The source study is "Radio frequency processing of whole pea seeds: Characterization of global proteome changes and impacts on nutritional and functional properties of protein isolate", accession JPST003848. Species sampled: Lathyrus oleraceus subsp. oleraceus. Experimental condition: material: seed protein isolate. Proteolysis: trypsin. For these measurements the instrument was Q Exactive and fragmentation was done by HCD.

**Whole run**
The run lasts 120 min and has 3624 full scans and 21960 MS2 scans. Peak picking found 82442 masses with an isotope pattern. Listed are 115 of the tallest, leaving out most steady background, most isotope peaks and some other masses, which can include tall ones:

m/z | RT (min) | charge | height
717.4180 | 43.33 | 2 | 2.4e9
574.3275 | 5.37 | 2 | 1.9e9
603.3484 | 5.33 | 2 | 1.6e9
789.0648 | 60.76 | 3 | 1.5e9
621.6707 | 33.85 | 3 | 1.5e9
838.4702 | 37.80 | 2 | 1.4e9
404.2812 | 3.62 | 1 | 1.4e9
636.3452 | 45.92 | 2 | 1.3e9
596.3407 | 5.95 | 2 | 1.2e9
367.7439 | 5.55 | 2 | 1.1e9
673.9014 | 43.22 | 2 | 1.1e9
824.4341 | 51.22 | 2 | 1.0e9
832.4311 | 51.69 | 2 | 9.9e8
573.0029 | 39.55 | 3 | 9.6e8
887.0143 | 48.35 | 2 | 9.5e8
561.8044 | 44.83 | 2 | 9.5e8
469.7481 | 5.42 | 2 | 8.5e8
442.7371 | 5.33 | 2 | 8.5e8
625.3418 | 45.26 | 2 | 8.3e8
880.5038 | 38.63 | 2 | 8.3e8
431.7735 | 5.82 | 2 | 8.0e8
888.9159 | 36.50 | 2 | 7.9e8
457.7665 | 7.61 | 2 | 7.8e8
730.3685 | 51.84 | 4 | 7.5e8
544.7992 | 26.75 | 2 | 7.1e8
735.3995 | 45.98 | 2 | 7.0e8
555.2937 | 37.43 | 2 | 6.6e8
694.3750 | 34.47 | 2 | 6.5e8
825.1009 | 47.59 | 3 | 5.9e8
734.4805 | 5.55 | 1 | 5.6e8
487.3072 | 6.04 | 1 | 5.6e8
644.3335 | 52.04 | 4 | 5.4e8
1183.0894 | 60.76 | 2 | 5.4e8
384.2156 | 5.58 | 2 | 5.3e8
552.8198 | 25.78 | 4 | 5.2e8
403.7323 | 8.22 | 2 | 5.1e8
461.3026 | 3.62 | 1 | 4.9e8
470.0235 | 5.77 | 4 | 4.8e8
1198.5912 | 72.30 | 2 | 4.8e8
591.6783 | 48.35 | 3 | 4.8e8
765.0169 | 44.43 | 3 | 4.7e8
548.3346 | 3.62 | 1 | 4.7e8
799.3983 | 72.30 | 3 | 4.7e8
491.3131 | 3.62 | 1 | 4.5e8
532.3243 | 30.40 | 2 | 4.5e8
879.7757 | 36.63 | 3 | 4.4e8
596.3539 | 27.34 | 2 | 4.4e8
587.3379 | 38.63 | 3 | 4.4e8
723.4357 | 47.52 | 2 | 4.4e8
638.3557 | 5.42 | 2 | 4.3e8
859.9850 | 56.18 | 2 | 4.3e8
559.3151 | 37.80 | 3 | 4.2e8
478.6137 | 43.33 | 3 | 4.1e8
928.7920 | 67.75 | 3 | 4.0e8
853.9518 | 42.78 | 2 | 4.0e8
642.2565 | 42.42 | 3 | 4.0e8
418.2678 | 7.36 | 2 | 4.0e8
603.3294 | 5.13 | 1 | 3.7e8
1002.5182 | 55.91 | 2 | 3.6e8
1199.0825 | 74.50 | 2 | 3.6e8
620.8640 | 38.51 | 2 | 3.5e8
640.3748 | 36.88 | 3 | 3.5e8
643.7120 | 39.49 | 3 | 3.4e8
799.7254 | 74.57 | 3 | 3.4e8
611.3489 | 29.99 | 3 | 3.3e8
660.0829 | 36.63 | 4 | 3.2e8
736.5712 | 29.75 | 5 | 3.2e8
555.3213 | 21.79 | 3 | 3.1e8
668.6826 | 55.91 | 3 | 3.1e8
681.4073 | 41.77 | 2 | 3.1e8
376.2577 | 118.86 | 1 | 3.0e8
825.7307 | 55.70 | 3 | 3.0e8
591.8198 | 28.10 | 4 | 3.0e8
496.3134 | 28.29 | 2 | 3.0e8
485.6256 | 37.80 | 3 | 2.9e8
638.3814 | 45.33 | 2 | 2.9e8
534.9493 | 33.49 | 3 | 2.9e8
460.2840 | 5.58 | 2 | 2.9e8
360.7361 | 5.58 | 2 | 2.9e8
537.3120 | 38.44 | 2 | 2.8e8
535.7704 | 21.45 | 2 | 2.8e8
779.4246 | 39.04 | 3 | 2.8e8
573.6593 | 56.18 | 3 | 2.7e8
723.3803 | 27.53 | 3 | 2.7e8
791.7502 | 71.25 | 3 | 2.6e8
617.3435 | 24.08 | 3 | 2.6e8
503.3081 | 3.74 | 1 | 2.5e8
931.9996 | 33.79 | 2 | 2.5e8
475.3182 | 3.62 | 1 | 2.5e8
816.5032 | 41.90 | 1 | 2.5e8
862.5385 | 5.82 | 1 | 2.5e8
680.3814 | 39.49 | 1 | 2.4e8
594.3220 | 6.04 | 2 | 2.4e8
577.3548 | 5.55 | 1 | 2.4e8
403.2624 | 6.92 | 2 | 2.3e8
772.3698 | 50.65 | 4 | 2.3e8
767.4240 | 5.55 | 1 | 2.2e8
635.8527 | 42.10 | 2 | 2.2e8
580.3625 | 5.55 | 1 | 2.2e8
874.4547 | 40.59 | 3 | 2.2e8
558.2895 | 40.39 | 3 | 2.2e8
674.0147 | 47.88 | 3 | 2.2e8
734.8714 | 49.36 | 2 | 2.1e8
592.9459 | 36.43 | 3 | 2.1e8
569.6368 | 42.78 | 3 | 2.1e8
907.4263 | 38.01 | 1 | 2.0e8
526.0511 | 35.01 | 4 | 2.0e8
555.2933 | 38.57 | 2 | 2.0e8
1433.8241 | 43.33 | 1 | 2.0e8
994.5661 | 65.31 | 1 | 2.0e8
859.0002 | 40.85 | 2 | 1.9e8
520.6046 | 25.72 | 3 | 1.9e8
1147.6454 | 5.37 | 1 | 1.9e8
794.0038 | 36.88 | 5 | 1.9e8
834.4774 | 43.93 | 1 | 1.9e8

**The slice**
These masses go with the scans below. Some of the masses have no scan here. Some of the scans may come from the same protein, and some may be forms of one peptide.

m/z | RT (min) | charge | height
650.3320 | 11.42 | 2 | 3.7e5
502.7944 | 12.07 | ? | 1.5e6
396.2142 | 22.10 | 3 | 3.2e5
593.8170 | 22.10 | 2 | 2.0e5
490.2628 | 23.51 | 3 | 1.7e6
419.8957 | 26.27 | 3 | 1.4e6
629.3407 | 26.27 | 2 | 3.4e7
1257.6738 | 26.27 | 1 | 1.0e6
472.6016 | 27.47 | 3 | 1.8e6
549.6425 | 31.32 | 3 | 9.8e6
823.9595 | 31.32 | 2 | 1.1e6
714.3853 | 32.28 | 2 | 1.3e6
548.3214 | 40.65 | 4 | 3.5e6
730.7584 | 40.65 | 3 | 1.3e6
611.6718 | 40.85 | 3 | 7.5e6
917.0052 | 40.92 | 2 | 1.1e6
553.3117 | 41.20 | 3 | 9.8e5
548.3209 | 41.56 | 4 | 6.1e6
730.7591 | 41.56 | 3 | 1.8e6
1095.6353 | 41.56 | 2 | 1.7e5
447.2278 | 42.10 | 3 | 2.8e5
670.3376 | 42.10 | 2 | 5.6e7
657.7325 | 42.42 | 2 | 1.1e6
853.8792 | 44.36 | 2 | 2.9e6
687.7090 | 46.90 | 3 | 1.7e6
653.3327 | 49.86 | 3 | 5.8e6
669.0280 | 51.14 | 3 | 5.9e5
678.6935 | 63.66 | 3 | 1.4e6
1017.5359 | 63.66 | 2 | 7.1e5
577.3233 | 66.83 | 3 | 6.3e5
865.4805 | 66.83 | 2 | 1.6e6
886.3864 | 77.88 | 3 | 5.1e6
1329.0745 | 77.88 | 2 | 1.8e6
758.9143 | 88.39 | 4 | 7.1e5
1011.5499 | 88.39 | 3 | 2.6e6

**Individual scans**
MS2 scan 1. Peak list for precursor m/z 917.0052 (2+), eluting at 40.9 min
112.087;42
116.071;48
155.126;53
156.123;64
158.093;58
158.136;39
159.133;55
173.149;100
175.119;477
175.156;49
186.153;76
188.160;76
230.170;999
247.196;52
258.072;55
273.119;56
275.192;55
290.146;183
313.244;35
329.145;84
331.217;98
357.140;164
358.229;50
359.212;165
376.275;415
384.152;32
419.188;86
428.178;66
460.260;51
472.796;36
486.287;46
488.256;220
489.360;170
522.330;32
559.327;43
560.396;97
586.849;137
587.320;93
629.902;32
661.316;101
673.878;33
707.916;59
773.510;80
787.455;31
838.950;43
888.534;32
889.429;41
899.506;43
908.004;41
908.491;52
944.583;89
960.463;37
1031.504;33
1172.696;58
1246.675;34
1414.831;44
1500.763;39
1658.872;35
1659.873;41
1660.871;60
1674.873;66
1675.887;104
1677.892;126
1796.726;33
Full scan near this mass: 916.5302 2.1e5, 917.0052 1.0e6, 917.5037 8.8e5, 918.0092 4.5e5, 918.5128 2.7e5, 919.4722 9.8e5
Suggested sequence: (tmt)-EEVK(tmt)VEIEEDR
Probability: 99%
From: SHSP domain-containing protein (KIW84_021205, A0A9D4Y754)
Annotation: 175.119 = y1 | 290.146 = y2 | 419.188 = y3 | 661.316 = y5 | 889.429 = y7 | 1246.675 = y8 | 359.212 = b1 | 488.256 = b2 | 587.320 = b3 | 944.583 = b4 | 522.330 = b5^2+ | 1172.696 = b6 | 586.849 = b6^2+ | 1414.831 = b8 | 707.916 = b8^2+ | 1658.872 = b10 | 158.093 = y1-17 | 273.119 = y2-17 | 331.217 = a1 | 460.260 = a2 | 559.327 = a3 | 908.004 = parent-18^2+ | 908.491 = parent-17^2+ | 112.087 = Imm-R-17 | 230.170 = tag ion | 1659.873 = b10 iso1 | 1660.871 = b10 iso2

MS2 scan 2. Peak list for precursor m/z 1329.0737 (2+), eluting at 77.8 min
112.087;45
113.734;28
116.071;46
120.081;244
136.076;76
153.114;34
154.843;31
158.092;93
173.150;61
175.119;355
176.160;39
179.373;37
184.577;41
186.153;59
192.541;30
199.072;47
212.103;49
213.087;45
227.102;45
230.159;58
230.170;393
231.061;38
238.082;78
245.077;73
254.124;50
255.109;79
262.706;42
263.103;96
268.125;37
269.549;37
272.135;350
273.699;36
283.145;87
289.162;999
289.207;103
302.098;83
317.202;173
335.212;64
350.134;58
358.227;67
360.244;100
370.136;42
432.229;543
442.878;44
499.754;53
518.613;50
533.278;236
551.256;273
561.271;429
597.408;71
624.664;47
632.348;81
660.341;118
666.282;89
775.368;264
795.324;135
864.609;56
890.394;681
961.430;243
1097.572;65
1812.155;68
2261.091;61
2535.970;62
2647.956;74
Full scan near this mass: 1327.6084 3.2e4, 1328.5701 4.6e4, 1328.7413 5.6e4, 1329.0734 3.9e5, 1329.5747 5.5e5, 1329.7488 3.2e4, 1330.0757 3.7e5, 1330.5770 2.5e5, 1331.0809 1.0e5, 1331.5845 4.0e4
Suggested sequence: (tmt)-SDEVDDAIFYESFDEDFDNR
Probability: 99%
From: Calnexin homolog (O82709)
Annotation: 175.119 = y1 | 289.162 = y2 | 551.256 = y4 | 666.282 = y5 | 795.324 = y6 | 317.202 = b1 | 432.229 = b2 | 561.271 = b3 | 660.341 = b4 | 775.368 = b5 | 890.394 = b6 | 961.430 = b7 | 158.092 = y1-17 | 272.135 = y2-17 | 289.207 = a1 | 533.278 = a3 | 632.348 = a4 | 231.061 = internal DD | 245.077 = internal DE | 263.103 = internal FD | 302.098 = internal DDA | 350.134 = internal SFD | 112.087 = Imm-R-17 | 120.081 = Imm-F | 136.076 = Imm-Y | 230.170 = tag ion

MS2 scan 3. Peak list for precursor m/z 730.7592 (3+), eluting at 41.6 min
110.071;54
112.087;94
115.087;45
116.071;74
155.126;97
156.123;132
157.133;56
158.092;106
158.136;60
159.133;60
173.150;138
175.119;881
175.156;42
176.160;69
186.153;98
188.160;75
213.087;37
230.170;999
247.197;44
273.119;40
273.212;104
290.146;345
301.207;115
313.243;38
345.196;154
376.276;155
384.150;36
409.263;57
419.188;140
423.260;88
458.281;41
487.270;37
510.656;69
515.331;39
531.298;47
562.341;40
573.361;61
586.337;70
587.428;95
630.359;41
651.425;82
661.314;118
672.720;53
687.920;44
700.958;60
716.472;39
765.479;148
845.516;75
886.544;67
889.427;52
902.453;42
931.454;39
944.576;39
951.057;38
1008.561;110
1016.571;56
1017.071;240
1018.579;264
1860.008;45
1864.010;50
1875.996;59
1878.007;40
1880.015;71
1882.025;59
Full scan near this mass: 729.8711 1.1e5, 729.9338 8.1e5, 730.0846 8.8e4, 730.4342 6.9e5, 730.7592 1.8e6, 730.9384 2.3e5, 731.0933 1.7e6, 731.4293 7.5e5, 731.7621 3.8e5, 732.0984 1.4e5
Against scan 1, this peptide measures about 357.26 Da heavier. Shared peaks include that scan's y1, y2, y3, y5 and y7. Shifted by that mass, divided by the ion's charge: that scan's b1 to 716.472 (b2 here), b2 to 845.516 (b3 here), b3 to 944.576 (b4 here), b5^2+ to 700.958 (b6^2+ here), b6^2+ to 765.479 (b7^2+ here).
Suggested sequence: (tmt)-K(tmt)EEVK(tmt)VEIEEDR
Probability: 99%
From: SHSP domain-containing protein (KIW84_021205, A0A9D4Y754)
Annotation: 175.119 = y1 | 290.146 = y2 | 419.188 = y3 | 661.314 = y5 | 889.427 = y7 | 587.428 = b1 | 716.472 = b2 | 845.516 = b3 | 423.260 = b3^2+ | 944.576 = b4 | 651.425 = b5^2+ | 700.958 = b6^2+ | 765.479 = b7^2+ | 886.544 = b9^2+ | 951.057 = b10^2+ | 158.092 = y1-17 | 273.119 = y2-17 | 112.087 = Imm-R-17 | 230.170 = tag ion

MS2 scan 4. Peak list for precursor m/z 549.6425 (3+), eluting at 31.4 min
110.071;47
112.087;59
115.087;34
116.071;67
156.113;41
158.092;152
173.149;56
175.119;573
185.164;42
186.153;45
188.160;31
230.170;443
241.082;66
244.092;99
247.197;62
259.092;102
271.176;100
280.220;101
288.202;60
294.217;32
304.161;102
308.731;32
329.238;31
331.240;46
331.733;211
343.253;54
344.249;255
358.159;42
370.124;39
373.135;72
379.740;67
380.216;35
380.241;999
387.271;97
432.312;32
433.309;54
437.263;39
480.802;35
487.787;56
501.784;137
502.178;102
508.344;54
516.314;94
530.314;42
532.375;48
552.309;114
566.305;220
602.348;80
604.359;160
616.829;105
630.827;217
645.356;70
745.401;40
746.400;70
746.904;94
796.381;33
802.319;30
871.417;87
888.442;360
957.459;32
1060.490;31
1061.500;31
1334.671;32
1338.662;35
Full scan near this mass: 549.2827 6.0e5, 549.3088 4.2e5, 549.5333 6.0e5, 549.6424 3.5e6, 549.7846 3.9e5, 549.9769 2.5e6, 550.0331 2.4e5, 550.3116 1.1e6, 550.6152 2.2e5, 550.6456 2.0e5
Suggested sequence: (tmt)-K(tmt)GN(deam)NEEEVIR
Probability: 99%
From: Annexin (KIW84_056064, A0A9D4WX61)
Annotation: 175.119 = y1 | 288.202 = y2 | 387.271 = y3 | 516.314 = y4 | 645.356 = y5 | 888.442 = y7 | 1060.490 = y9 | 294.217 = b1^2+ | 380.241 = b3^2+ | 437.263 = b4^2+ | 501.784 = b5^2+ | 566.305 = b6^2+ | 630.827 = b7^2+ | 158.092 = y1-17 | 271.176 = y2-17 | 871.417 = y7-17 | 241.082 = internal EE-18 | 244.092 = internal NE | 259.092 = internal EE | 358.159 = internal EEV | 373.135 = internal NEE | 502.178 = internal NEEE | 112.087 = Imm-R-17 | 230.170 = tag ion | 1061.500 = y9 iso1

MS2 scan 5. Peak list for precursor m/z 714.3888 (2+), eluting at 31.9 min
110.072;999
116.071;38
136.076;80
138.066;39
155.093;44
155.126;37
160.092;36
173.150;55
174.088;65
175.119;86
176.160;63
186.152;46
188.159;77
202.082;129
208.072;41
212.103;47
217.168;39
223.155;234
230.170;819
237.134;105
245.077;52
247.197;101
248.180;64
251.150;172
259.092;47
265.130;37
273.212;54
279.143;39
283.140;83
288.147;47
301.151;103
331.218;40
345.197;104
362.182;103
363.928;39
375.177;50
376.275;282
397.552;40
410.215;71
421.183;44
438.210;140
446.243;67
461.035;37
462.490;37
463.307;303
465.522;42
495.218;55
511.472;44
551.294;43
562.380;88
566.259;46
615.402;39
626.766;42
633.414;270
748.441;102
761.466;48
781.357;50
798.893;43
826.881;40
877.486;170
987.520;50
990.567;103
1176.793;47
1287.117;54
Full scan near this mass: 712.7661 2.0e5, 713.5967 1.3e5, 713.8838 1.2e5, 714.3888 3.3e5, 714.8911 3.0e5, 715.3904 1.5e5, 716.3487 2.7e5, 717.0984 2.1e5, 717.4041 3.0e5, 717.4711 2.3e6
Suggested sequence: NSVHLEDAVSK(tmt)
Probability: 99%
From: Annexin (KIW84_056064, A0A9D4WX61)
Annotation: 376.275 = y1 | 463.307 = y2 | 562.380 = y3 | 633.414 = y4 | 748.441 = y5 | 877.486 = y6 | 990.567 = y7 | 202.082 = b2 | 301.151 = b3 | 438.210 = b4 | 551.294 = b5 | 615.402 = y4-18 | 283.140 = b3-18 | 421.183 = b4-17 | 174.088 = a2 | 410.215 = a4 | 223.155 = internal HL-28 | 237.134 = internal VH | 245.077 = internal ED | 251.150 = internal HL | 495.218 = internal HLED | 110.072 = Imm-H | 230.170 = tag ion

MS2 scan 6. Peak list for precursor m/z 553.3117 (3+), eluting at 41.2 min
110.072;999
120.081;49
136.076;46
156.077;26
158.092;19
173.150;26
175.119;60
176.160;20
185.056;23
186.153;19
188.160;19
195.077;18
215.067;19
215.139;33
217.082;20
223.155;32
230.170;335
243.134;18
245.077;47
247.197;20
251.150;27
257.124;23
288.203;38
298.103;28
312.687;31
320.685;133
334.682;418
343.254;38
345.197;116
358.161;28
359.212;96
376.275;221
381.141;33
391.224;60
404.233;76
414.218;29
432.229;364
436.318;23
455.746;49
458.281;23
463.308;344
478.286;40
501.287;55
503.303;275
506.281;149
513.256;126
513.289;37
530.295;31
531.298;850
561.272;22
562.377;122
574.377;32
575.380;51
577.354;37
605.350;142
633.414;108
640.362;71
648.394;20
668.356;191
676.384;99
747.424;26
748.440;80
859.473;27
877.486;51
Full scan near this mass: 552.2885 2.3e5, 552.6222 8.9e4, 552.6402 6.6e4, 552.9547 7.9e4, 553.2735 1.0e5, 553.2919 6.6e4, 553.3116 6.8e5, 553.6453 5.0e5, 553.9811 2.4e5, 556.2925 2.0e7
Against scan 5, the neutral mass is about 230.15 Da heavier. Shared peaks include scan 5's y1, y2, y3, y4, y5 and y6. Moved by the same mass: scan 5's b2 to 432.229, b3 to 531.298, b4 to 668.356.
Suggested sequence: (tmt)-N(deam)SVHLEDAVSK(tmt)
Probability: 99%
From: Annexin (KIW84_056064, A0A9D4WX61)
Annotation: 376.275 = y1 | 463.308 = y2 | 562.377 = y3 | 633.414 = y4 | 748.440 = y5 | 877.486 = y6 | 345.197 = b1 | 432.229 = b2 | 531.298 = b3 | 668.356 = b4 | 334.682 = b4^2+ | 391.224 = b5^2+ | 455.746 = b6^2+ | 513.256 = b7^2+ | 223.155 = y2-18^2+ | 859.473 = y6-18 | 414.218 = b2-18 | 513.289 = b3-18 | 404.233 = a2 | 503.303 = a3 | 640.362 = a4 | 215.139 = internal LE-28 | 217.082 = internal ED-28 | 243.134 = internal LE | 245.077 = internal ED | 251.150 = internal HL | 358.161 = internal LED | 110.072 = Imm-H | 230.170 = tag ion

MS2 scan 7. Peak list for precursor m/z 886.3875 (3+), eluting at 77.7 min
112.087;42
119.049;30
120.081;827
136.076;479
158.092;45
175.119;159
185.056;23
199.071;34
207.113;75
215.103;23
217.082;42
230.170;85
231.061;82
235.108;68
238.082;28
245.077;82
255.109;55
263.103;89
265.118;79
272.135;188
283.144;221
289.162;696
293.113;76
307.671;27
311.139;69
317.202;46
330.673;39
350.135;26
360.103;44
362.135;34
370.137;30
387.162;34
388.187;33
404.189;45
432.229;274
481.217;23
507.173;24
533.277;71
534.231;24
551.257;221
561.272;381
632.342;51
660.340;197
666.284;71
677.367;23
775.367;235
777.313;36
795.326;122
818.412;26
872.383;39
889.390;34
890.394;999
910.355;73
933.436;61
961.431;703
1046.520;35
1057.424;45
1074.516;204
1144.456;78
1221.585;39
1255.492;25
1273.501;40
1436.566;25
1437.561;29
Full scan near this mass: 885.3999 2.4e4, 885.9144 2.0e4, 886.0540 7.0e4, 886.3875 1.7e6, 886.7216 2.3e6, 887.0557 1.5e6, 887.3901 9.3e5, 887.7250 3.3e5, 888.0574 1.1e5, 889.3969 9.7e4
The same neutral mass as scan 2, at another charge and at about the same time. Shared peaks include scan 2's b5, b6, b7, y1, y2, y4, y5 and y6.
Suggested sequence: (tmt)-SDEVDDAIFYESFDEDFDNR
Probability: 99%
From: Calnexin homolog (O82709)
Annotation: 175.119 = y1 | 289.162 = y2 | 404.189 = y3 | 551.257 = y4 | 666.284 = y5 | 795.326 = y6 | 910.355 = y7 | 1057.424 = y8 | 1144.456 = y9 | 1273.501 = y10 | 1436.566 = y11 | 317.202 = b1 | 432.229 = b2 | 561.272 = b3 | 660.340 = b4 | 775.367 = b5 | 890.394 = b6 | 961.431 = b7 | 1074.516 = b8 | 1221.585 = b9 | 158.092 = y1-17 | 272.135 = y2-17 | 387.162 = y3-17 | 534.231 = y4-17 | 777.313 = y6-18 | 1255.492 = y10-18 | 872.383 = b6-18 | 533.277 = a3 | 632.342 = a4 | 933.436 = a7 | 1046.520 = a8 | 199.071 = internal ES-18 | 207.113 = internal SF-28 | 215.103 = internal VD | 217.082 = internal ES | 231.061 = internal DD | 235.108 = internal SF | 245.077 = internal DE | 263.103 = internal FD | 265.118 = internal YE-28 | 283.144 = internal FY-28 | 293.113 = internal YE | 311.139 = internal FY | 350.135 = internal SFD | 360.103 = internal DED | 507.173 = internal FDED | 112.087 = Imm-R-17 | 120.081 = Imm-F | 136.076 = Imm-Y | 230.170 = tag ion | 1437.561 = y11 iso1

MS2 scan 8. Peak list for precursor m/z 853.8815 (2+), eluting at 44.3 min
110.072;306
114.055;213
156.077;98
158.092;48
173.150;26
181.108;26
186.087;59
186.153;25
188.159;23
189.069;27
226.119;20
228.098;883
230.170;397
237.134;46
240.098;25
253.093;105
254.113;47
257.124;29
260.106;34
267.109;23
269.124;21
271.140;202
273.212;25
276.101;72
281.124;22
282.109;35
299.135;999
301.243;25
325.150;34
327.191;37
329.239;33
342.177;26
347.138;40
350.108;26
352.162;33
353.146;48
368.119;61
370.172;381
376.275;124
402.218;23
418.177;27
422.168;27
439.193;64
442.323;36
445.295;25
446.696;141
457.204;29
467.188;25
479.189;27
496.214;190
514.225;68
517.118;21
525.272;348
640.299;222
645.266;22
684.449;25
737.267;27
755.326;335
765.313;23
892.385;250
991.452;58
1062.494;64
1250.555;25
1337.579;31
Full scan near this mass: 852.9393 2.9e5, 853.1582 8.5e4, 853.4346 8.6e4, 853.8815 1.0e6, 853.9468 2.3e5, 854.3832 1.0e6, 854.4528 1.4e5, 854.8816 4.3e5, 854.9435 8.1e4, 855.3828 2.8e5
Suggested sequence: [+42.0106]-ANAASGMAVHDDC[+45.9877]K[+229.1629]
Probability: 90%
From: Actin-depolymerizing factor 2 (KIW84_014675, A0A9D5BNR1)
Annotation: 376.275 = y1 | 525.272 = y2 | 640.299 = y3 | 755.326 = y4 | 892.385 = y5 | 991.452 = y6 | 1062.494 = y7 | 1250.555 = y9 | 1337.579 = y10 | 114.055 = b1 | 228.098 = b2 | 299.135 = b3 | 370.172 = b4 | 457.204 = b5 | 514.225 = b6 | 645.266 = b7 | 281.124 = b3-18 | 282.109 = b3-17 | 352.162 = b4-18 | 353.146 = b4-17 | 439.193 = b5-18 | 496.214 = b6-18 | 271.140 = a3 | 342.177 = a4 | 158.092 = internal NA-28 | 186.087 = internal NA | 189.069 = internal GM | 237.134 = internal VH | 253.093 = internal HD | 257.124 = internal NAA | 260.106 = internal GMA | 276.101 = internal SGM | 347.138 = internal ASGM | 368.119 = internal HDD | 467.188 = internal VHDD | 517.118 = internal HDDC[+45.9877] | 110.072 = Imm-H | 230.170 = tag ion

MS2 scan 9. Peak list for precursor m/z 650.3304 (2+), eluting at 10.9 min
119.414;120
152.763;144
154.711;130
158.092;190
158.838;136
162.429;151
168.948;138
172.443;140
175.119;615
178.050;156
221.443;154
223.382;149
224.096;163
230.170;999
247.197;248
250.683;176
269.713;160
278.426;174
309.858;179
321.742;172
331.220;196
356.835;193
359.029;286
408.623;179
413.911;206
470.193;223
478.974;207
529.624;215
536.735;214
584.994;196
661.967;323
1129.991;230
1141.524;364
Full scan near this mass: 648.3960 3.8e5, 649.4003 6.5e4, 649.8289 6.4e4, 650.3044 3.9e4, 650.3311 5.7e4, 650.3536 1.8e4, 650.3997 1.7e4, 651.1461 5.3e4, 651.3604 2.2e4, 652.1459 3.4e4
Suggested sequence: no confident match

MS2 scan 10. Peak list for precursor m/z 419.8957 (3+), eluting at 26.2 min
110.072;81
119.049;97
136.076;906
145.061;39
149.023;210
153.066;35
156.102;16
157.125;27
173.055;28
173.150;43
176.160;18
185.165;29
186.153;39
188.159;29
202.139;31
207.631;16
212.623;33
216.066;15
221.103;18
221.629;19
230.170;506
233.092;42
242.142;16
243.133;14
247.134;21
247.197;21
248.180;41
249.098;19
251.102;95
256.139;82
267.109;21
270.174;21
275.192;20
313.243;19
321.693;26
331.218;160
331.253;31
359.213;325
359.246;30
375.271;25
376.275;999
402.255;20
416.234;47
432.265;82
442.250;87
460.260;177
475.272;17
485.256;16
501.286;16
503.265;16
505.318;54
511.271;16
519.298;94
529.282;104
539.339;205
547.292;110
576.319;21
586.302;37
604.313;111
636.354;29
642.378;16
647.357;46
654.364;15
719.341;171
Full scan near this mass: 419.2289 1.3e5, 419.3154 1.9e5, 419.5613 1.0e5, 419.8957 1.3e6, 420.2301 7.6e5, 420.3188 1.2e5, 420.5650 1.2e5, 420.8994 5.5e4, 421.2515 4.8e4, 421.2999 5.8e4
Suggested sequence: (tmt)-ETSGDYK(tmt)
Probability: 99%
From: Annexin (KIW84_056064, A0A9D4WX61)
Annotation: 376.275 = y1 | 539.339 = y2 | 270.174 = y2^2+ | 654.364 = y3 | 359.213 = b1 | 460.260 = b2 | 547.292 = b3 | 604.313 = b4 | 719.341 = b5 | 359.246 = y1-17 | 636.354 = y3-18 | 442.250 = b2-18 | 529.282 = b3-18 | 586.302 = b4-18 | 331.218 = a1 | 432.265 = a2 | 519.298 = a3 | 576.319 = a4 | 145.061 = internal SG | 173.055 = internal GD | 136.076 = Imm-Y | 230.170 = tag ion

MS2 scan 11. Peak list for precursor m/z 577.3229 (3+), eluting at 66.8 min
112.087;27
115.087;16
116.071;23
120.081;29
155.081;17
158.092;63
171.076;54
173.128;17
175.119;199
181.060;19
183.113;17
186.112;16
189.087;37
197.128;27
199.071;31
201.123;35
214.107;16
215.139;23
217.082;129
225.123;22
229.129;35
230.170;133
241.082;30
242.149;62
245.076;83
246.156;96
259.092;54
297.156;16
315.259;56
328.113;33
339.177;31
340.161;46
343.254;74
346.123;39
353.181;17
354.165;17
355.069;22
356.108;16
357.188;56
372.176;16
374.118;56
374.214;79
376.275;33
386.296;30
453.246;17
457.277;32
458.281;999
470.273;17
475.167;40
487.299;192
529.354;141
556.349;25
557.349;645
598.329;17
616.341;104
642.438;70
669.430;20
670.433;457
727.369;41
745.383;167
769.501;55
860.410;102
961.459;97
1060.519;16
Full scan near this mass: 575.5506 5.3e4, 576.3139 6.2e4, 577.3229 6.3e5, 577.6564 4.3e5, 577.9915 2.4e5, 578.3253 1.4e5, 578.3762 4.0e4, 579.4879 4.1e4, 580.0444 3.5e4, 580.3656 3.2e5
Suggested sequence: (tmt)-IDVLVTDEELQAR
Probability: 99%
From: dihydroxy-acid dehydratase (KIW84_014941, A0A9D5BNY2)
Annotation: 175.119 = y1 | 246.156 = y2 | 374.214 = y3 | 487.299 = y4 | 616.341 = y5 | 745.383 = y6 | 860.410 = y7 | 961.459 = y8 | 1060.519 = y9 | 343.254 = b1 | 458.281 = b2 | 557.349 = b3 | 670.433 = b4 | 769.501 = b5 | 158.092 = y1-17 | 229.129 = y2-17 | 357.188 = y3-17 | 470.273 = y4-17 | 598.329 = y5-18 | 727.369 = y6-18 | 315.259 = a1 | 529.354 = a3 | 642.438 = a4 | 173.128 = internal VT-28 | 183.113 = internal VT-18 | 189.087 = internal TD-28 | 199.071 = internal TD-18 | 201.123 = internal VT | 217.082 = internal TD | 241.082 = internal EE-18 | 242.149 = internal LQ | 245.076 = internal DE | 259.092 = internal EE | 328.113 = internal TDE-18 | 346.123 = internal TDE | 354.165 = internal EEL-18 | 356.108 = internal DEE-18 | 372.176 = internal EEL | 374.118 = internal DEE | 475.167 = internal TDEE | 112.087 = Imm-R-17 | 230.170 = tag ion

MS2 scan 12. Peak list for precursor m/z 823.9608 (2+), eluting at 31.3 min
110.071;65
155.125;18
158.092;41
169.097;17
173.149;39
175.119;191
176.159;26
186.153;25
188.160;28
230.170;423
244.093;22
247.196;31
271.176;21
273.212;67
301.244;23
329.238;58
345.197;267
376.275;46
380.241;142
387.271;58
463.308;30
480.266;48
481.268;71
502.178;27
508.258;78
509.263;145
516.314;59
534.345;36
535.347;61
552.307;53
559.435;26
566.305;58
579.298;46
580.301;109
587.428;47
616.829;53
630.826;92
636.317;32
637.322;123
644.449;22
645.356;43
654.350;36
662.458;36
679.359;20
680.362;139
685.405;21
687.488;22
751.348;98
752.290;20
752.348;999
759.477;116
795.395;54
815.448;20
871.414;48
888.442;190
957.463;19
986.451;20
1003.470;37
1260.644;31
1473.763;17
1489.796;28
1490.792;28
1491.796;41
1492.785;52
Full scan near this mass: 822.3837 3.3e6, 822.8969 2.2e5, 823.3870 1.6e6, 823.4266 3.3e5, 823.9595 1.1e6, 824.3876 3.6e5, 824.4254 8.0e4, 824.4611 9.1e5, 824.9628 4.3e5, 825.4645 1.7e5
Same neutral mass as scan 4, in a different charge state and at about the same time. Recurring here: scan 4's b6^2+, b7^2+, y1, y3, y4, y5 and y7.
Suggested sequence: (tmt)-K(tmt)GN(deam)NEEEVIR
Probability: 99%
From: Annexin (KIW84_056064, A0A9D4WX61)
Annotation: 175.119 = y1 | 387.271 = y3 | 516.314 = y4 | 645.356 = y5 | 888.442 = y7 | 1003.470 = y8 | 587.428 = b1 | 644.449 = b2 | 759.477 = b3 | 566.305 = b6^2+ | 1260.644 = b7 | 630.826 = b7^2+ | 680.362 = b8^2+ | 158.092 = y1-17 | 271.176 = y2-17 | 871.414 = y7-17 | 986.451 = y8-17 | 559.435 = a1 | 815.448 = parent-17^2+ | 502.178 = internal NEEE | 230.170 = tag ion

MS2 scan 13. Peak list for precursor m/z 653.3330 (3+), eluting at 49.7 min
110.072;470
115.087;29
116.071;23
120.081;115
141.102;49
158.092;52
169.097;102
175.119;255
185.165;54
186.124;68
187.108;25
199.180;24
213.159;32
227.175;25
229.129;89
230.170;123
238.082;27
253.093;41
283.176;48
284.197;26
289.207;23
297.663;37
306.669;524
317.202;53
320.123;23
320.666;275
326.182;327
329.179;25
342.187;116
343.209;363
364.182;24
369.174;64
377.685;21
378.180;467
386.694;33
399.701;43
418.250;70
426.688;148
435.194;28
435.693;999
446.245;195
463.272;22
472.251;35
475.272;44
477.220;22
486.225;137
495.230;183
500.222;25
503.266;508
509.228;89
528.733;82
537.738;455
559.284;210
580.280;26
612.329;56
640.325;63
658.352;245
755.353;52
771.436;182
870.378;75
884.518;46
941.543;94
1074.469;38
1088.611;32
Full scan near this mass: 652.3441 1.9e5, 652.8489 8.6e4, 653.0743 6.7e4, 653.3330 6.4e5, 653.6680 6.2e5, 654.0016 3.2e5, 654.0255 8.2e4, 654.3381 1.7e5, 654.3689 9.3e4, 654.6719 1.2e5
Suggested sequence: (tmt)-SEGHDDFGLLVSEPAR
Probability: 99%
From: Calnexin homolog (O82709)
Annotation: 175.119 = y1 | 343.209 = y3 | 472.251 = y4 | 559.284 = y5 | 658.352 = y6 | 771.436 = y7 | 884.518 = y8 | 941.543 = y9 | 1088.611 = y10 | 317.202 = b1 | 446.245 = b2 | 503.266 = b3 | 640.325 = b4 | 320.666 = b4^2+ | 755.353 = b5 | 378.180 = b5^2+ | 870.378 = b6 | 435.693 = b6^2+ | 509.228 = b7^2+ | 1074.469 = b8 | 537.738 = b8^2+ | 158.092 = y1-17 | 229.129 = y2-17 | 326.182 = y3-17 | 369.174 = b5-18^2+ | 426.688 = b6-18^2+ | 500.222 = b7-18^2+ | 528.733 = b8-18^2+ | 289.207 = a1 | 418.250 = a2 | 475.272 = a3 | 612.329 = a4 | 141.102 = internal PA-28 | 169.097 = internal PA | 185.165 = internal LV-28 | 187.108 = internal VS | 199.180 = internal LL-28 | 213.159 = internal LV | 227.175 = internal LL | 253.093 = internal HD | 284.197 = internal GLL | 320.123 = internal DFG | 110.072 = Imm-H | 120.081 = Imm-F | 230.170 = tag ion

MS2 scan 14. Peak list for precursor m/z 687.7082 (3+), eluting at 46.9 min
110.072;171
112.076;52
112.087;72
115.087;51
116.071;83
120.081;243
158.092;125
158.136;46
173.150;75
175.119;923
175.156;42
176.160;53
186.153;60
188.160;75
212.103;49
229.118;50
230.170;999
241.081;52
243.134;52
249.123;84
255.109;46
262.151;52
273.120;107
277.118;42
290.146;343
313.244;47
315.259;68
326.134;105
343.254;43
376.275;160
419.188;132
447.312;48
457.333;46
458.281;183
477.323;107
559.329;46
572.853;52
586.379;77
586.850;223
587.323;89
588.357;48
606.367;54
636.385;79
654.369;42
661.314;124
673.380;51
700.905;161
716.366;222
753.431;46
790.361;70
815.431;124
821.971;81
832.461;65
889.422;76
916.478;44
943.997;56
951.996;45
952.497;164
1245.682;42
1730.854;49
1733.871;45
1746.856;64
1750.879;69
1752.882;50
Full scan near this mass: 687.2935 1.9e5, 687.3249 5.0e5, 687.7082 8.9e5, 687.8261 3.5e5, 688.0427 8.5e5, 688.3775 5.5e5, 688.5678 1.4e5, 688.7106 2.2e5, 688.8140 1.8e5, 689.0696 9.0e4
Relative to scan 3, the neutral mass is about 129.15 Da lighter. Recurring here: scan 3's y1, y2, y3, y5 and y7. Moved by the same mass, divided by the ion's charge: scan 3's b1 to 458.281, b2 to 587.323, b3 to 716.366, b4 to 815.431, b5^2+ to 586.850.
Suggested sequence: (tmt)-K(succ)EEVK(tmt)VEIEEDR
Probability: 90%
From: SHSP domain-containing protein (KIW84_021205, A0A9D4Y754)
Annotation: 175.119 = y1 | 290.146 = y2 | 419.188 = y3 | 661.314 = y5 | 790.361 = y6 | 889.422 = y7 | 673.380 = y9^2+ | 458.281 = b1 | 587.323 = b2 | 716.366 = b3 | 815.431 = b4 | 586.850 = b5^2+ | 636.385 = b6^2+ | 700.905 = b7^2+ | 821.971 = b9^2+ | 943.997 = b11^2+ | 158.092 = y1-17 | 273.120 = y2-17 | 559.329 = a2 | 229.118 = internal EV | 243.134 = internal EI | 457.333 = internal VK(tmt) | 586.379 = internal EVK(tmt) | 112.087 = Imm-R-17 | 230.170 = tag ion

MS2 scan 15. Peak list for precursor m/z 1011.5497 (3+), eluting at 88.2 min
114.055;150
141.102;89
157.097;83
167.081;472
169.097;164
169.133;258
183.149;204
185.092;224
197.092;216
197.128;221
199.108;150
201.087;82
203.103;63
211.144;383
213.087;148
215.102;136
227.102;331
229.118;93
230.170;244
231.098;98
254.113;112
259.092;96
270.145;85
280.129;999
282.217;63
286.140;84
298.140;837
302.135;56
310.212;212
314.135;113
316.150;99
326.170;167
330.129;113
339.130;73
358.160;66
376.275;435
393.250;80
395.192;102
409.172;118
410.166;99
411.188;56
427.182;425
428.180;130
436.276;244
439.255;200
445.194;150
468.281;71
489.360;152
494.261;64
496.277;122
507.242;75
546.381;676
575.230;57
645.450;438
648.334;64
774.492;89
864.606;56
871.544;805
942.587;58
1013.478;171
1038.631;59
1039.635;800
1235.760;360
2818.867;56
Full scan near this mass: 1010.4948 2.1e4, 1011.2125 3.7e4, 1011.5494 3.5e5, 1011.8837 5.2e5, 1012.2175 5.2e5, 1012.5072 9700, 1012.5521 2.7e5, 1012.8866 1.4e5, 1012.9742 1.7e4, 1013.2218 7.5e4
Suggested sequence: (ac)-ATTEPLVEGSTAEEVAAVPVPAPEVGLK(tmt)
Probability: 90%
From: Eukaryotic translation initiation factor isoform 4E (eIF4Eiso, A0EXV1)
Annotation: 376.275 = y1 | 489.360 = y2 | 546.381 = y3 | 645.450 = y4 | 774.492 = y5 | 871.544 = y6 | 436.276 = y6^2+ | 942.587 = y7 | 1039.635 = y8 | 1235.760 = y10 | 114.055 = b1 | 215.102 = b2 | 316.150 = b3 | 445.194 = b4 | 197.092 = b2-18 | 298.140 = b3-18 | 427.182 = b4-18 | 141.102 = internal PA-28 | 157.097 = internal VG | 169.097 = internal PA | 169.133 = internal VP-28 | 183.149 = internal PL-28 | 185.092 = internal TT-18 | 197.128 = internal VP | 199.108 = internal EP-28 | 201.087 = internal AE | 203.103 = internal TT | 211.144 = internal PL | 213.087 = internal TE-18 | 227.102 = internal EP | 229.118 = internal VE | 231.098 = internal TE | 259.092 = internal EE | 286.140 = internal VEG | 302.135 = internal TAE | 310.212 = internal PLV | 326.170 = internal PEV | 330.129 = internal AEE | 358.160 = internal EEV | 393.250 = internal VPVP | 395.192 = internal PAPE | 439.255 = internal EPLV | 494.261 = internal PAPEV | 496.277 = internal PLVEG | 230.170 = tag ion

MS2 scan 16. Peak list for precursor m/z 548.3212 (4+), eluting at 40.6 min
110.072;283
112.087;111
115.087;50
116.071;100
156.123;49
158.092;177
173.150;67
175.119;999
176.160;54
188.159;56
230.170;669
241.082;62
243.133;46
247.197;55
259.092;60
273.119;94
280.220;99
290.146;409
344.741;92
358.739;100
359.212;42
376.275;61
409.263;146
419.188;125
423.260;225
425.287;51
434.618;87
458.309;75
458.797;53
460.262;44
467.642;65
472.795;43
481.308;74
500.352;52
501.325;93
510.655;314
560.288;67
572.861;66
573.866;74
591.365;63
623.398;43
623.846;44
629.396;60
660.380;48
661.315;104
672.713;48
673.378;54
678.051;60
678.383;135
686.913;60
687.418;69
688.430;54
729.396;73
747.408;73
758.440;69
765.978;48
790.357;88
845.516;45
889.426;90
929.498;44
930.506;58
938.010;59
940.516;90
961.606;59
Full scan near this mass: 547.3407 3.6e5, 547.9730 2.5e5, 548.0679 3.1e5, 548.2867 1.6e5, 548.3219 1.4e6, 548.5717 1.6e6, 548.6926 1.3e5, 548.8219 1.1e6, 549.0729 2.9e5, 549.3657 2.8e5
Same neutral mass as scan 3, at another charge. Shared peaks include scan 3's b3, b3^2+, y1, y2, y3, y5 and y7.
Suggested sequence: (tmt)-K(tmt)EEVK(tmt)VEIEEDR
Probability: 99%
From: SHSP domain-containing protein (KIW84_021205, A0A9D4Y754)
Annotation: 175.119 = y1 | 290.146 = y2 | 419.188 = y3 | 661.315 = y5 | 790.357 = y6 | 889.426 = y7 | 623.846 = y8^2+ | 673.378 = y9^2+ | 358.739 = b2^2+ | 845.516 = b3 | 423.260 = b3^2+ | 472.795 = b4^2+ | 434.618 = b5^3+ | 467.642 = b6^3+ | 510.655 = b7^3+ | 591.365 = b9^3+ | 158.092 = y1-17 | 273.119 = y2-17 | 241.082 = internal EE-18 | 243.133 = internal EI | 259.092 = internal EE | 112.087 = Imm-R-17 | 230.170 = tag ion

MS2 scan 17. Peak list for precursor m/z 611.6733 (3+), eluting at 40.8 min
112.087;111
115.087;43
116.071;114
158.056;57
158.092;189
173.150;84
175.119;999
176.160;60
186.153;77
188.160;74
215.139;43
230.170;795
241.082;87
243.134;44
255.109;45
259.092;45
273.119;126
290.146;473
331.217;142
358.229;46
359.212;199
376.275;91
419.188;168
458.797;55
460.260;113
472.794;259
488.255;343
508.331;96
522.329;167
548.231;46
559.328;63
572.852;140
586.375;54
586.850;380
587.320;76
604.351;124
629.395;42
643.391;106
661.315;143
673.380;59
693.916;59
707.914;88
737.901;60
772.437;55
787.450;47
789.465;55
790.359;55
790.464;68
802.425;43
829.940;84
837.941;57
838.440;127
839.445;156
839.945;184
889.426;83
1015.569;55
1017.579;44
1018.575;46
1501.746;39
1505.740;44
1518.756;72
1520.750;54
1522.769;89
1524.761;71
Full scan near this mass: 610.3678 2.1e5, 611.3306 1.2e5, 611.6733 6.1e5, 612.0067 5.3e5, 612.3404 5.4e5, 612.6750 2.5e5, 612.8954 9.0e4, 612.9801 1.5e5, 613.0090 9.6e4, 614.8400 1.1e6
Same neutral mass as scan 1, in a different charge state and at about the same time. The peaks in common include scan 1's b5^2+, b6^2+, b8^2+, y1, y2, y3, y5 and y7.
Suggested sequence: (tmt)-EEVK(tmt)VEIEEDR
Probability: 99%
From: SHSP domain-containing protein (KIW84_021205, A0A9D4Y754)
Annotation: 175.119 = y1 | 290.146 = y2 | 419.188 = y3 | 548.231 = y4 | 661.315 = y5 | 790.359 = y6 | 889.426 = y7 | 673.380 = y9^2+ | 737.901 = y10^2+ | 359.212 = b1 | 488.255 = b2 | 587.320 = b3 | 472.794 = b4^2+ | 522.329 = b5^2+ | 586.850 = b6^2+ | 643.391 = b7^2+ | 707.914 = b8^2+ | 772.437 = b9^2+ | 829.940 = b10^2+ | 158.092 = y1-17 | 273.119 = y2-17 | 331.217 = a1 | 460.260 = a2 | 559.328 = a3 | 215.139 = internal EI-28 | 241.082 = internal EE-18 | 243.134 = internal EI | 259.092 = internal EE | 586.375 = internal EVK(tmt) | 112.087 = Imm-R-17 | 230.170 = tag ion

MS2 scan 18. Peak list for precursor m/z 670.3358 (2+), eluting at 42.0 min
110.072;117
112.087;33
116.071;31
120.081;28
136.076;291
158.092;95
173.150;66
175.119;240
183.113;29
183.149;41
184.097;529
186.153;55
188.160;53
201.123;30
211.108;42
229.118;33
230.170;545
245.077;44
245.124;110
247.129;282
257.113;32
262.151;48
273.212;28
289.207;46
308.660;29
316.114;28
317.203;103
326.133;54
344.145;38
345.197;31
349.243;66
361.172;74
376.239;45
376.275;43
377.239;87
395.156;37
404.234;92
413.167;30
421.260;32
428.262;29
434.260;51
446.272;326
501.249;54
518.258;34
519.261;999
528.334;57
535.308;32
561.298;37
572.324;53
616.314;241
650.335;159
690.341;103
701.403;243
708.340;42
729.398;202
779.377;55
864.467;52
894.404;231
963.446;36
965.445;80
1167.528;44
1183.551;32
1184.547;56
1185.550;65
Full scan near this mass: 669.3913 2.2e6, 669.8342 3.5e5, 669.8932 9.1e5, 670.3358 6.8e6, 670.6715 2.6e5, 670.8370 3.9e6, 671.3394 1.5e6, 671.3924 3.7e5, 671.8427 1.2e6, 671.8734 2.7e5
Suggested sequence: (tmt)-FGTDEDALSR
Probability: 99%
From: Annexin (KIW84_056064, A0A9D4WX61)
Annotation: 175.119 = y1 | 262.151 = y2 | 446.272 = y4 | 561.298 = y5 | 690.341 = y6 | 963.446 = y9 | 377.239 = b1 | 434.260 = b2 | 535.308 = b3 | 650.335 = b4 | 779.377 = b5 | 894.404 = b6 | 965.445 = b7 | 158.092 = y1-17 | 245.124 = y2-17 | 428.262 = y4-18 | 349.243 = a1 | 316.114 = internal EDA | 112.087 = Imm-R-17 | 120.081 = Imm-F | 230.170 = tag ion

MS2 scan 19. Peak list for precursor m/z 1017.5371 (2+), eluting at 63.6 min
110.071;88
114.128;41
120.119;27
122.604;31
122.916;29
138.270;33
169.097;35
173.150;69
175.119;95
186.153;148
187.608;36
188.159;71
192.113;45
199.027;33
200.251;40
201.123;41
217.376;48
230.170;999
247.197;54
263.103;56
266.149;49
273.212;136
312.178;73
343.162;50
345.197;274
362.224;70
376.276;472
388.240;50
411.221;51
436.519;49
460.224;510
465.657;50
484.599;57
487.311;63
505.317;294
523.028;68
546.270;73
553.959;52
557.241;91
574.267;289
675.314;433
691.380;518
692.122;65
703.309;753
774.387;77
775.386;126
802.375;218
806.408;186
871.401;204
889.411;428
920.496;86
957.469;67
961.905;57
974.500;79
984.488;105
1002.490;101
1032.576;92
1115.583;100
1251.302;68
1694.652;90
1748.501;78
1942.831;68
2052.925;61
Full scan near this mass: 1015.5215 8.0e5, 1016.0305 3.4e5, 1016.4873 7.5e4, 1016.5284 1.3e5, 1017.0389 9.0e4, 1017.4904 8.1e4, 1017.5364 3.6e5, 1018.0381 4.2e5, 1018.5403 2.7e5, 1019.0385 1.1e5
Suggested sequence: (tmt)-DDNEVSILIDGEEK(tmt)
Probability: 99%
From: Calnexin homolog (O82709)
Annotation: 376.276 = y1 | 505.317 = y2 | 691.380 = y4 | 806.408 = y5 | 1032.576 = y7 | 345.197 = b1 | 460.224 = b2 | 574.267 = b3 | 703.309 = b4 | 802.375 = b5 | 889.411 = b6 | 1002.490 = b7 | 1115.583 = b8 | 487.311 = y2-18 | 557.241 = b3-17 | 871.401 = b6-18 | 984.488 = b7-18 | 546.270 = a3 | 675.314 = a4 | 774.387 = a5 | 974.500 = a7 | 201.123 = internal SI | 343.162 = internal NEV | 230.170 = tag ion

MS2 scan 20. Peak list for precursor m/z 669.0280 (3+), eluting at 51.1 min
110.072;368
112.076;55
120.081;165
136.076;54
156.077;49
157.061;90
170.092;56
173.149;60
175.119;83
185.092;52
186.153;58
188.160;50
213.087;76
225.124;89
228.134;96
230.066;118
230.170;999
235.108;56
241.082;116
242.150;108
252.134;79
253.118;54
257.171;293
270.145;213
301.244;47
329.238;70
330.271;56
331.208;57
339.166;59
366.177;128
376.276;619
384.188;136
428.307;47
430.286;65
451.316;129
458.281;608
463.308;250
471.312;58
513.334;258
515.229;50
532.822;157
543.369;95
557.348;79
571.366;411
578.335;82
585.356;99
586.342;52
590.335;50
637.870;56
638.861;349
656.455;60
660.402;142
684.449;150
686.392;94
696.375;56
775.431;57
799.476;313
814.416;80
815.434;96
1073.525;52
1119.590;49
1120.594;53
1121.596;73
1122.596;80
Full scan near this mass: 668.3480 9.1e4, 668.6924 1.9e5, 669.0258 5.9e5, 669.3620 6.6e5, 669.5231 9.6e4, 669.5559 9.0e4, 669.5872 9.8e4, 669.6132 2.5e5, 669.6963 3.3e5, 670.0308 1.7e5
Suggested sequence: (tmt)-K(succ)LLDQTSDDFHK(tmt)
Probability: 90%
From: Annexin (KIW84_056064, A0A9D4WX61)
Annotation: 376.276 = y1 | 513.334 = y2 | 257.171 = y2^2+ | 660.402 = y3 | 775.431 = y4 | 458.281 = b1 | 571.366 = b2 | 684.449 = b3 | 799.476 = b4 | 430.286 = a1 | 543.369 = a2 | 656.455 = a3 | 110.072 = Imm-H | 120.081 = Imm-F | 230.170 = tag ion

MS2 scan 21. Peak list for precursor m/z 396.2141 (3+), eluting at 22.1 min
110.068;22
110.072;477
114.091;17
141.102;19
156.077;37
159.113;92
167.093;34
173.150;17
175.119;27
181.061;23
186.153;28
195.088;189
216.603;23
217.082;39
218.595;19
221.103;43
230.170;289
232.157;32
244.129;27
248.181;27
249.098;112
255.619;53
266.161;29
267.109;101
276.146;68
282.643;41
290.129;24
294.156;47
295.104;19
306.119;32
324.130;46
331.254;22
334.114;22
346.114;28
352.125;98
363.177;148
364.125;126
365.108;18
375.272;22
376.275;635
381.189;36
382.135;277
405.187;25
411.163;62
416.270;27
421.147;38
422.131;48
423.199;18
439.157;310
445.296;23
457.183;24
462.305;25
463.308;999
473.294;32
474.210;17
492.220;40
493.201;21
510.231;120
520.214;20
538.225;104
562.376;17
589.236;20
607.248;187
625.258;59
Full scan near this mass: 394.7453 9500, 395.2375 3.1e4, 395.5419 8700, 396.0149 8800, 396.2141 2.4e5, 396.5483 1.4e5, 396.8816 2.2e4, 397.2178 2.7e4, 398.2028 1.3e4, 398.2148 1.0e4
Suggested sequence: DEHGVSVSK(tmt)
Probability: 99%
From: Annexin (KIW84_056064, A0A9D4WX61)
Annotation: 376.275 = y1 | 463.308 = y2 | 232.157 = y2^2+ | 562.376 = y3 | 382.135 = b3 | 439.157 = b4 | 538.225 = b5 | 625.258 = b6 | 445.296 = y2-18 | 364.125 = b3-18 | 421.147 = b4-18 | 520.214 = b5-18 | 607.248 = b6-18 | 217.082 = a2 | 411.163 = a4 | 510.231 = a5 | 167.093 = internal HG-28 | 195.088 = internal HG | 244.129 = internal GVS | 249.098 = internal EH-18 | 267.109 = internal EH | 294.156 = internal HGV | 306.119 = internal EHG-18 | 324.130 = internal EHG | 381.189 = internal HGVS | 423.199 = internal EHGV | 110.072 = Imm-H | 230.170 = tag ion

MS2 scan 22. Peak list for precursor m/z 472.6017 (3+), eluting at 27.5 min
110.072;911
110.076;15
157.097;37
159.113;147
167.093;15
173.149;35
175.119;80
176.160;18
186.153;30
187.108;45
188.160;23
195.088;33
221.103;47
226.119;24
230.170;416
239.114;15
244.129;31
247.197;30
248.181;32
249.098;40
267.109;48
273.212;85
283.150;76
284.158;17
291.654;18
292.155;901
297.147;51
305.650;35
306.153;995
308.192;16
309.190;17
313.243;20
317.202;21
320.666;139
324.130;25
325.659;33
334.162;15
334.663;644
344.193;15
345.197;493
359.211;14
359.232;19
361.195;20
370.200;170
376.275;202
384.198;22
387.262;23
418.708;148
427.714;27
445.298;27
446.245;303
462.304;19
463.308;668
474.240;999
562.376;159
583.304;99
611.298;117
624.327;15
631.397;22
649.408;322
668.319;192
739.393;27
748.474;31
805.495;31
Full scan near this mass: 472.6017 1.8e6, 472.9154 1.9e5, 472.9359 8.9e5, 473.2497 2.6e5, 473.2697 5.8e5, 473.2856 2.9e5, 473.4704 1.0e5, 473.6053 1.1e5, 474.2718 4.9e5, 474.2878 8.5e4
Relative to scan 21, the neutral mass is about 229.16 Da heavier. Shared peaks include scan 21's y1, y2 and y3. Moved by the same mass: scan 21's b3 to 611.298, b4 to 668.319.
Suggested sequence: (tmt)-DEHGVSVSK(tmt)
Probability: 99%
From: Annexin (KIW84_056064, A0A9D4WX61)
Annotation: 376.275 = y1 | 463.308 = y2 | 562.376 = y3 | 649.408 = y4 | 748.474 = y5 | 805.495 = y6 | 345.197 = b1 | 474.240 = b2 | 611.298 = b3 | 306.153 = b3^2+ | 668.319 = b4 | 334.663 = b4^2+ | 384.198 = b5^2+ | 427.714 = b6^2+ | 445.298 = y2-18 | 631.397 = y4-18 | 297.147 = b3-18^2+ | 325.659 = b4-18^2+ | 418.708 = b6-18^2+ | 317.202 = a1 | 446.245 = a2 | 583.304 = a3 | 157.097 = internal GV | 159.113 = internal VS-28 | 167.093 = internal HG-28 | 187.108 = internal VS | 195.088 = internal HG | 226.119 = internal GVS-18 | 239.114 = internal EH-28 | 244.129 = internal GVS | 249.098 = internal EH-18 | 267.109 = internal EH | 324.130 = internal EHG | 110.072 = Imm-H | 230.170 = tag ion

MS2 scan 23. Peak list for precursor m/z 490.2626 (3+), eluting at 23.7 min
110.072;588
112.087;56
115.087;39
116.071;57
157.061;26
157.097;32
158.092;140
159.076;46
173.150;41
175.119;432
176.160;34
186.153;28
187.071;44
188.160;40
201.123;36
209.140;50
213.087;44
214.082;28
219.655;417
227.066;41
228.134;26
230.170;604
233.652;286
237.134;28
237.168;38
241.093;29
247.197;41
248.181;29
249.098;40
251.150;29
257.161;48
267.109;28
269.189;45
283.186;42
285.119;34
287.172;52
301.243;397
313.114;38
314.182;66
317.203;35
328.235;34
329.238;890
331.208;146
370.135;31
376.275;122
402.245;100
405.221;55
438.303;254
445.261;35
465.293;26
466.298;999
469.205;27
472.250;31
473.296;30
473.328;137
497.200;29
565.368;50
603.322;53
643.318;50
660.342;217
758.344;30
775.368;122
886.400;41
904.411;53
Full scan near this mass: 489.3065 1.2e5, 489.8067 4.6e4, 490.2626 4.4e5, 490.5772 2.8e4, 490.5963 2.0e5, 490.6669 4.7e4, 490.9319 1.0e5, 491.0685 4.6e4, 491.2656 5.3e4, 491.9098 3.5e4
Suggested sequence: (tmt)-VHVEDGNSAGVR
Probability: 99%
From: PB1 domain-containing protein (KIW84_066001, A0A9D5A842)
Annotation: 175.119 = y1 | 331.208 = y3 | 402.245 = y4 | 603.322 = y6 | 660.342 = y7 | 775.368 = y8 | 904.411 = y9 | 329.238 = b1 | 466.298 = b2 | 233.652 = b2^2+ | 565.368 = b3 | 283.186 = b3^2+ | 405.221 = b5^2+ | 158.092 = y1-17 | 257.161 = y2-17 | 314.182 = y3-17 | 472.250 = y5-17 | 643.318 = y7-17 | 758.344 = y8-17 | 886.400 = y9-18 | 301.243 = a1 | 438.303 = a2 | 157.097 = internal GV | 159.076 = internal SA | 209.140 = internal HV-28 | 228.134 = internal AGV | 237.134 = internal HV | 110.072 = Imm-H | 112.087 = Imm-R-17 | 230.170 = tag ion

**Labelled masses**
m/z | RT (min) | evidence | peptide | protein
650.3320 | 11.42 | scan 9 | no label | -
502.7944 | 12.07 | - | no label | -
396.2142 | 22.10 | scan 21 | DEHGVSVSK(tmt) | Annexin (A0A9D4WX61)
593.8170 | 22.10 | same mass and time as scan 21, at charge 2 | DEHGVSVSK(tmt) | Annexin (A0A9D4WX61)
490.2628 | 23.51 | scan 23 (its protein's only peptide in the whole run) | (tmt)-VHVEDGNSAGVR | PB1 domain-containing protein (A0A9D5A842) (rests on one peptide)
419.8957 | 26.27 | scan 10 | (tmt)-ETSGDYK(tmt) | Annexin (A0A9D4WX61)
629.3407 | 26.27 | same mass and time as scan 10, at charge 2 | (tmt)-ETSGDYK(tmt) | Annexin (A0A9D4WX61)
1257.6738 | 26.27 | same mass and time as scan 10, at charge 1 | (tmt)-ETSGDYK(tmt) | Annexin (A0A9D4WX61)
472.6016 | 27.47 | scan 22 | (tmt)-DEHGVSVSK(tmt) | Annexin (A0A9D4WX61)
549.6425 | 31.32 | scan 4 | (tmt)-K(tmt)GN(deam)NEEEVIR | Annexin (A0A9D4WX61)
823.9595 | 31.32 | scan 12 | (tmt)-K(tmt)GN(deam)NEEEVIR | Annexin (A0A9D4WX61)
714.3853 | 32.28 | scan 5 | NSVHLEDAVSK(tmt) | Annexin (A0A9D4WX61)
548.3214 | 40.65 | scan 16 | (tmt)-K(tmt)EEVK(tmt)VEIEEDR | SHSP domain-containing protein (A0A9D4Y754)
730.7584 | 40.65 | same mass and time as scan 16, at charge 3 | (tmt)-K(tmt)EEVK(tmt)VEIEEDR | SHSP domain-containing protein (A0A9D4Y754)
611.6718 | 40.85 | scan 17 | (tmt)-EEVK(tmt)VEIEEDR | SHSP domain-containing protein (A0A9D4Y754)
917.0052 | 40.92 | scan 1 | (tmt)-EEVK(tmt)VEIEEDR | SHSP domain-containing protein (A0A9D4Y754)
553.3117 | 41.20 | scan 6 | (tmt)-N(deam)SVHLEDAVSK(tmt) | Annexin (A0A9D4WX61)
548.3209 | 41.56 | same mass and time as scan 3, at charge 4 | (tmt)-K(tmt)EEVK(tmt)VEIEEDR | SHSP domain-containing protein (A0A9D4Y754)
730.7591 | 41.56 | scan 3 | (tmt)-K(tmt)EEVK(tmt)VEIEEDR | SHSP domain-containing protein (A0A9D4Y754)
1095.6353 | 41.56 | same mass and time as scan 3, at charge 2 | (tmt)-K(tmt)EEVK(tmt)VEIEEDR | SHSP domain-containing protein (A0A9D4Y754)
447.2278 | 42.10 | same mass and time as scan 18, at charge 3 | (tmt)-FGTDEDALSR | Annexin (A0A9D4WX61)
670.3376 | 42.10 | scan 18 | (tmt)-FGTDEDALSR | Annexin (A0A9D4WX61)
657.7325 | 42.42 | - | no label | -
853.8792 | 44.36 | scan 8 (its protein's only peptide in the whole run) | [+42.0106]-ANAASGMAVHDDC[+45.9877]K[+229.1629] | Actin-depolymerizing factor 2 (A0A9D5BNR1) (rests on one peptide)
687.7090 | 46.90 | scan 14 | (tmt)-K(succ)EEVK(tmt)VEIEEDR | SHSP domain-containing protein (A0A9D4Y754)
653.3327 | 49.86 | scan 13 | (tmt)-SEGHDDFGLLVSEPAR | Calnexin homolog (O82709)
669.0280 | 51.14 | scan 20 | (tmt)-K(succ)LLDQTSDDFHK(tmt) | Annexin (A0A9D4WX61)
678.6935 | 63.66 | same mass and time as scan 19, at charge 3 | (tmt)-DDNEVSILIDGEEK(tmt) | Calnexin homolog (O82709)
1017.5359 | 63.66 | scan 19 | (tmt)-DDNEVSILIDGEEK(tmt) | Calnexin homolog (O82709)
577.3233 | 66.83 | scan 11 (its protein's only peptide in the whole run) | (tmt)-IDVLVTDEELQAR | dihydroxy-acid dehydratase (A0A9D5BNY2) (rests on one peptide)
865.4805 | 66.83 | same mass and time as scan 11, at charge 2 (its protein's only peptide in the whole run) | (tmt)-IDVLVTDEELQAR | dihydroxy-acid dehydratase (A0A9D5BNY2) (rests on one peptide)
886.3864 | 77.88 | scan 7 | (tmt)-SDEVDDAIFYESFDEDFDNR | Calnexin homolog (O82709)
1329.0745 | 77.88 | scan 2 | (tmt)-SDEVDDAIFYESFDEDFDNR | Calnexin homolog (O82709)
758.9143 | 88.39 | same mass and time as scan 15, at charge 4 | (ac)-ATTEPLVEGSTAEEVAAVPVPAPEVGLK(tmt) | eIF4Eiso
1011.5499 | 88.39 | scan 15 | (ac)-ATTEPLVEGSTAEEVAAVPVPAPEVGLK(tmt) | eIF4Eiso

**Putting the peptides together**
- Scans 1, 3, 14, 16 and 17: 2 peptides of SHSP domain-containing protein (KIW84_021205, A0A9D4Y754). These scans cover residues 90-101 of its 175 residues.
- Scans 2, 7, 13 and 19: 3 peptides of Calnexin homolog (O82709). These scans cover residues 33-52, 70-85 and 199-212 of its 551 residues.
- Scans 4, 5, 6, 10, 12, 18, 20, 21 and 22: 6 peptides of Annexin (KIW84_056064, A0A9D4WX61). These scans cover residues 182-191, 210-230, 257-266 and 287-304 of its 315 residues.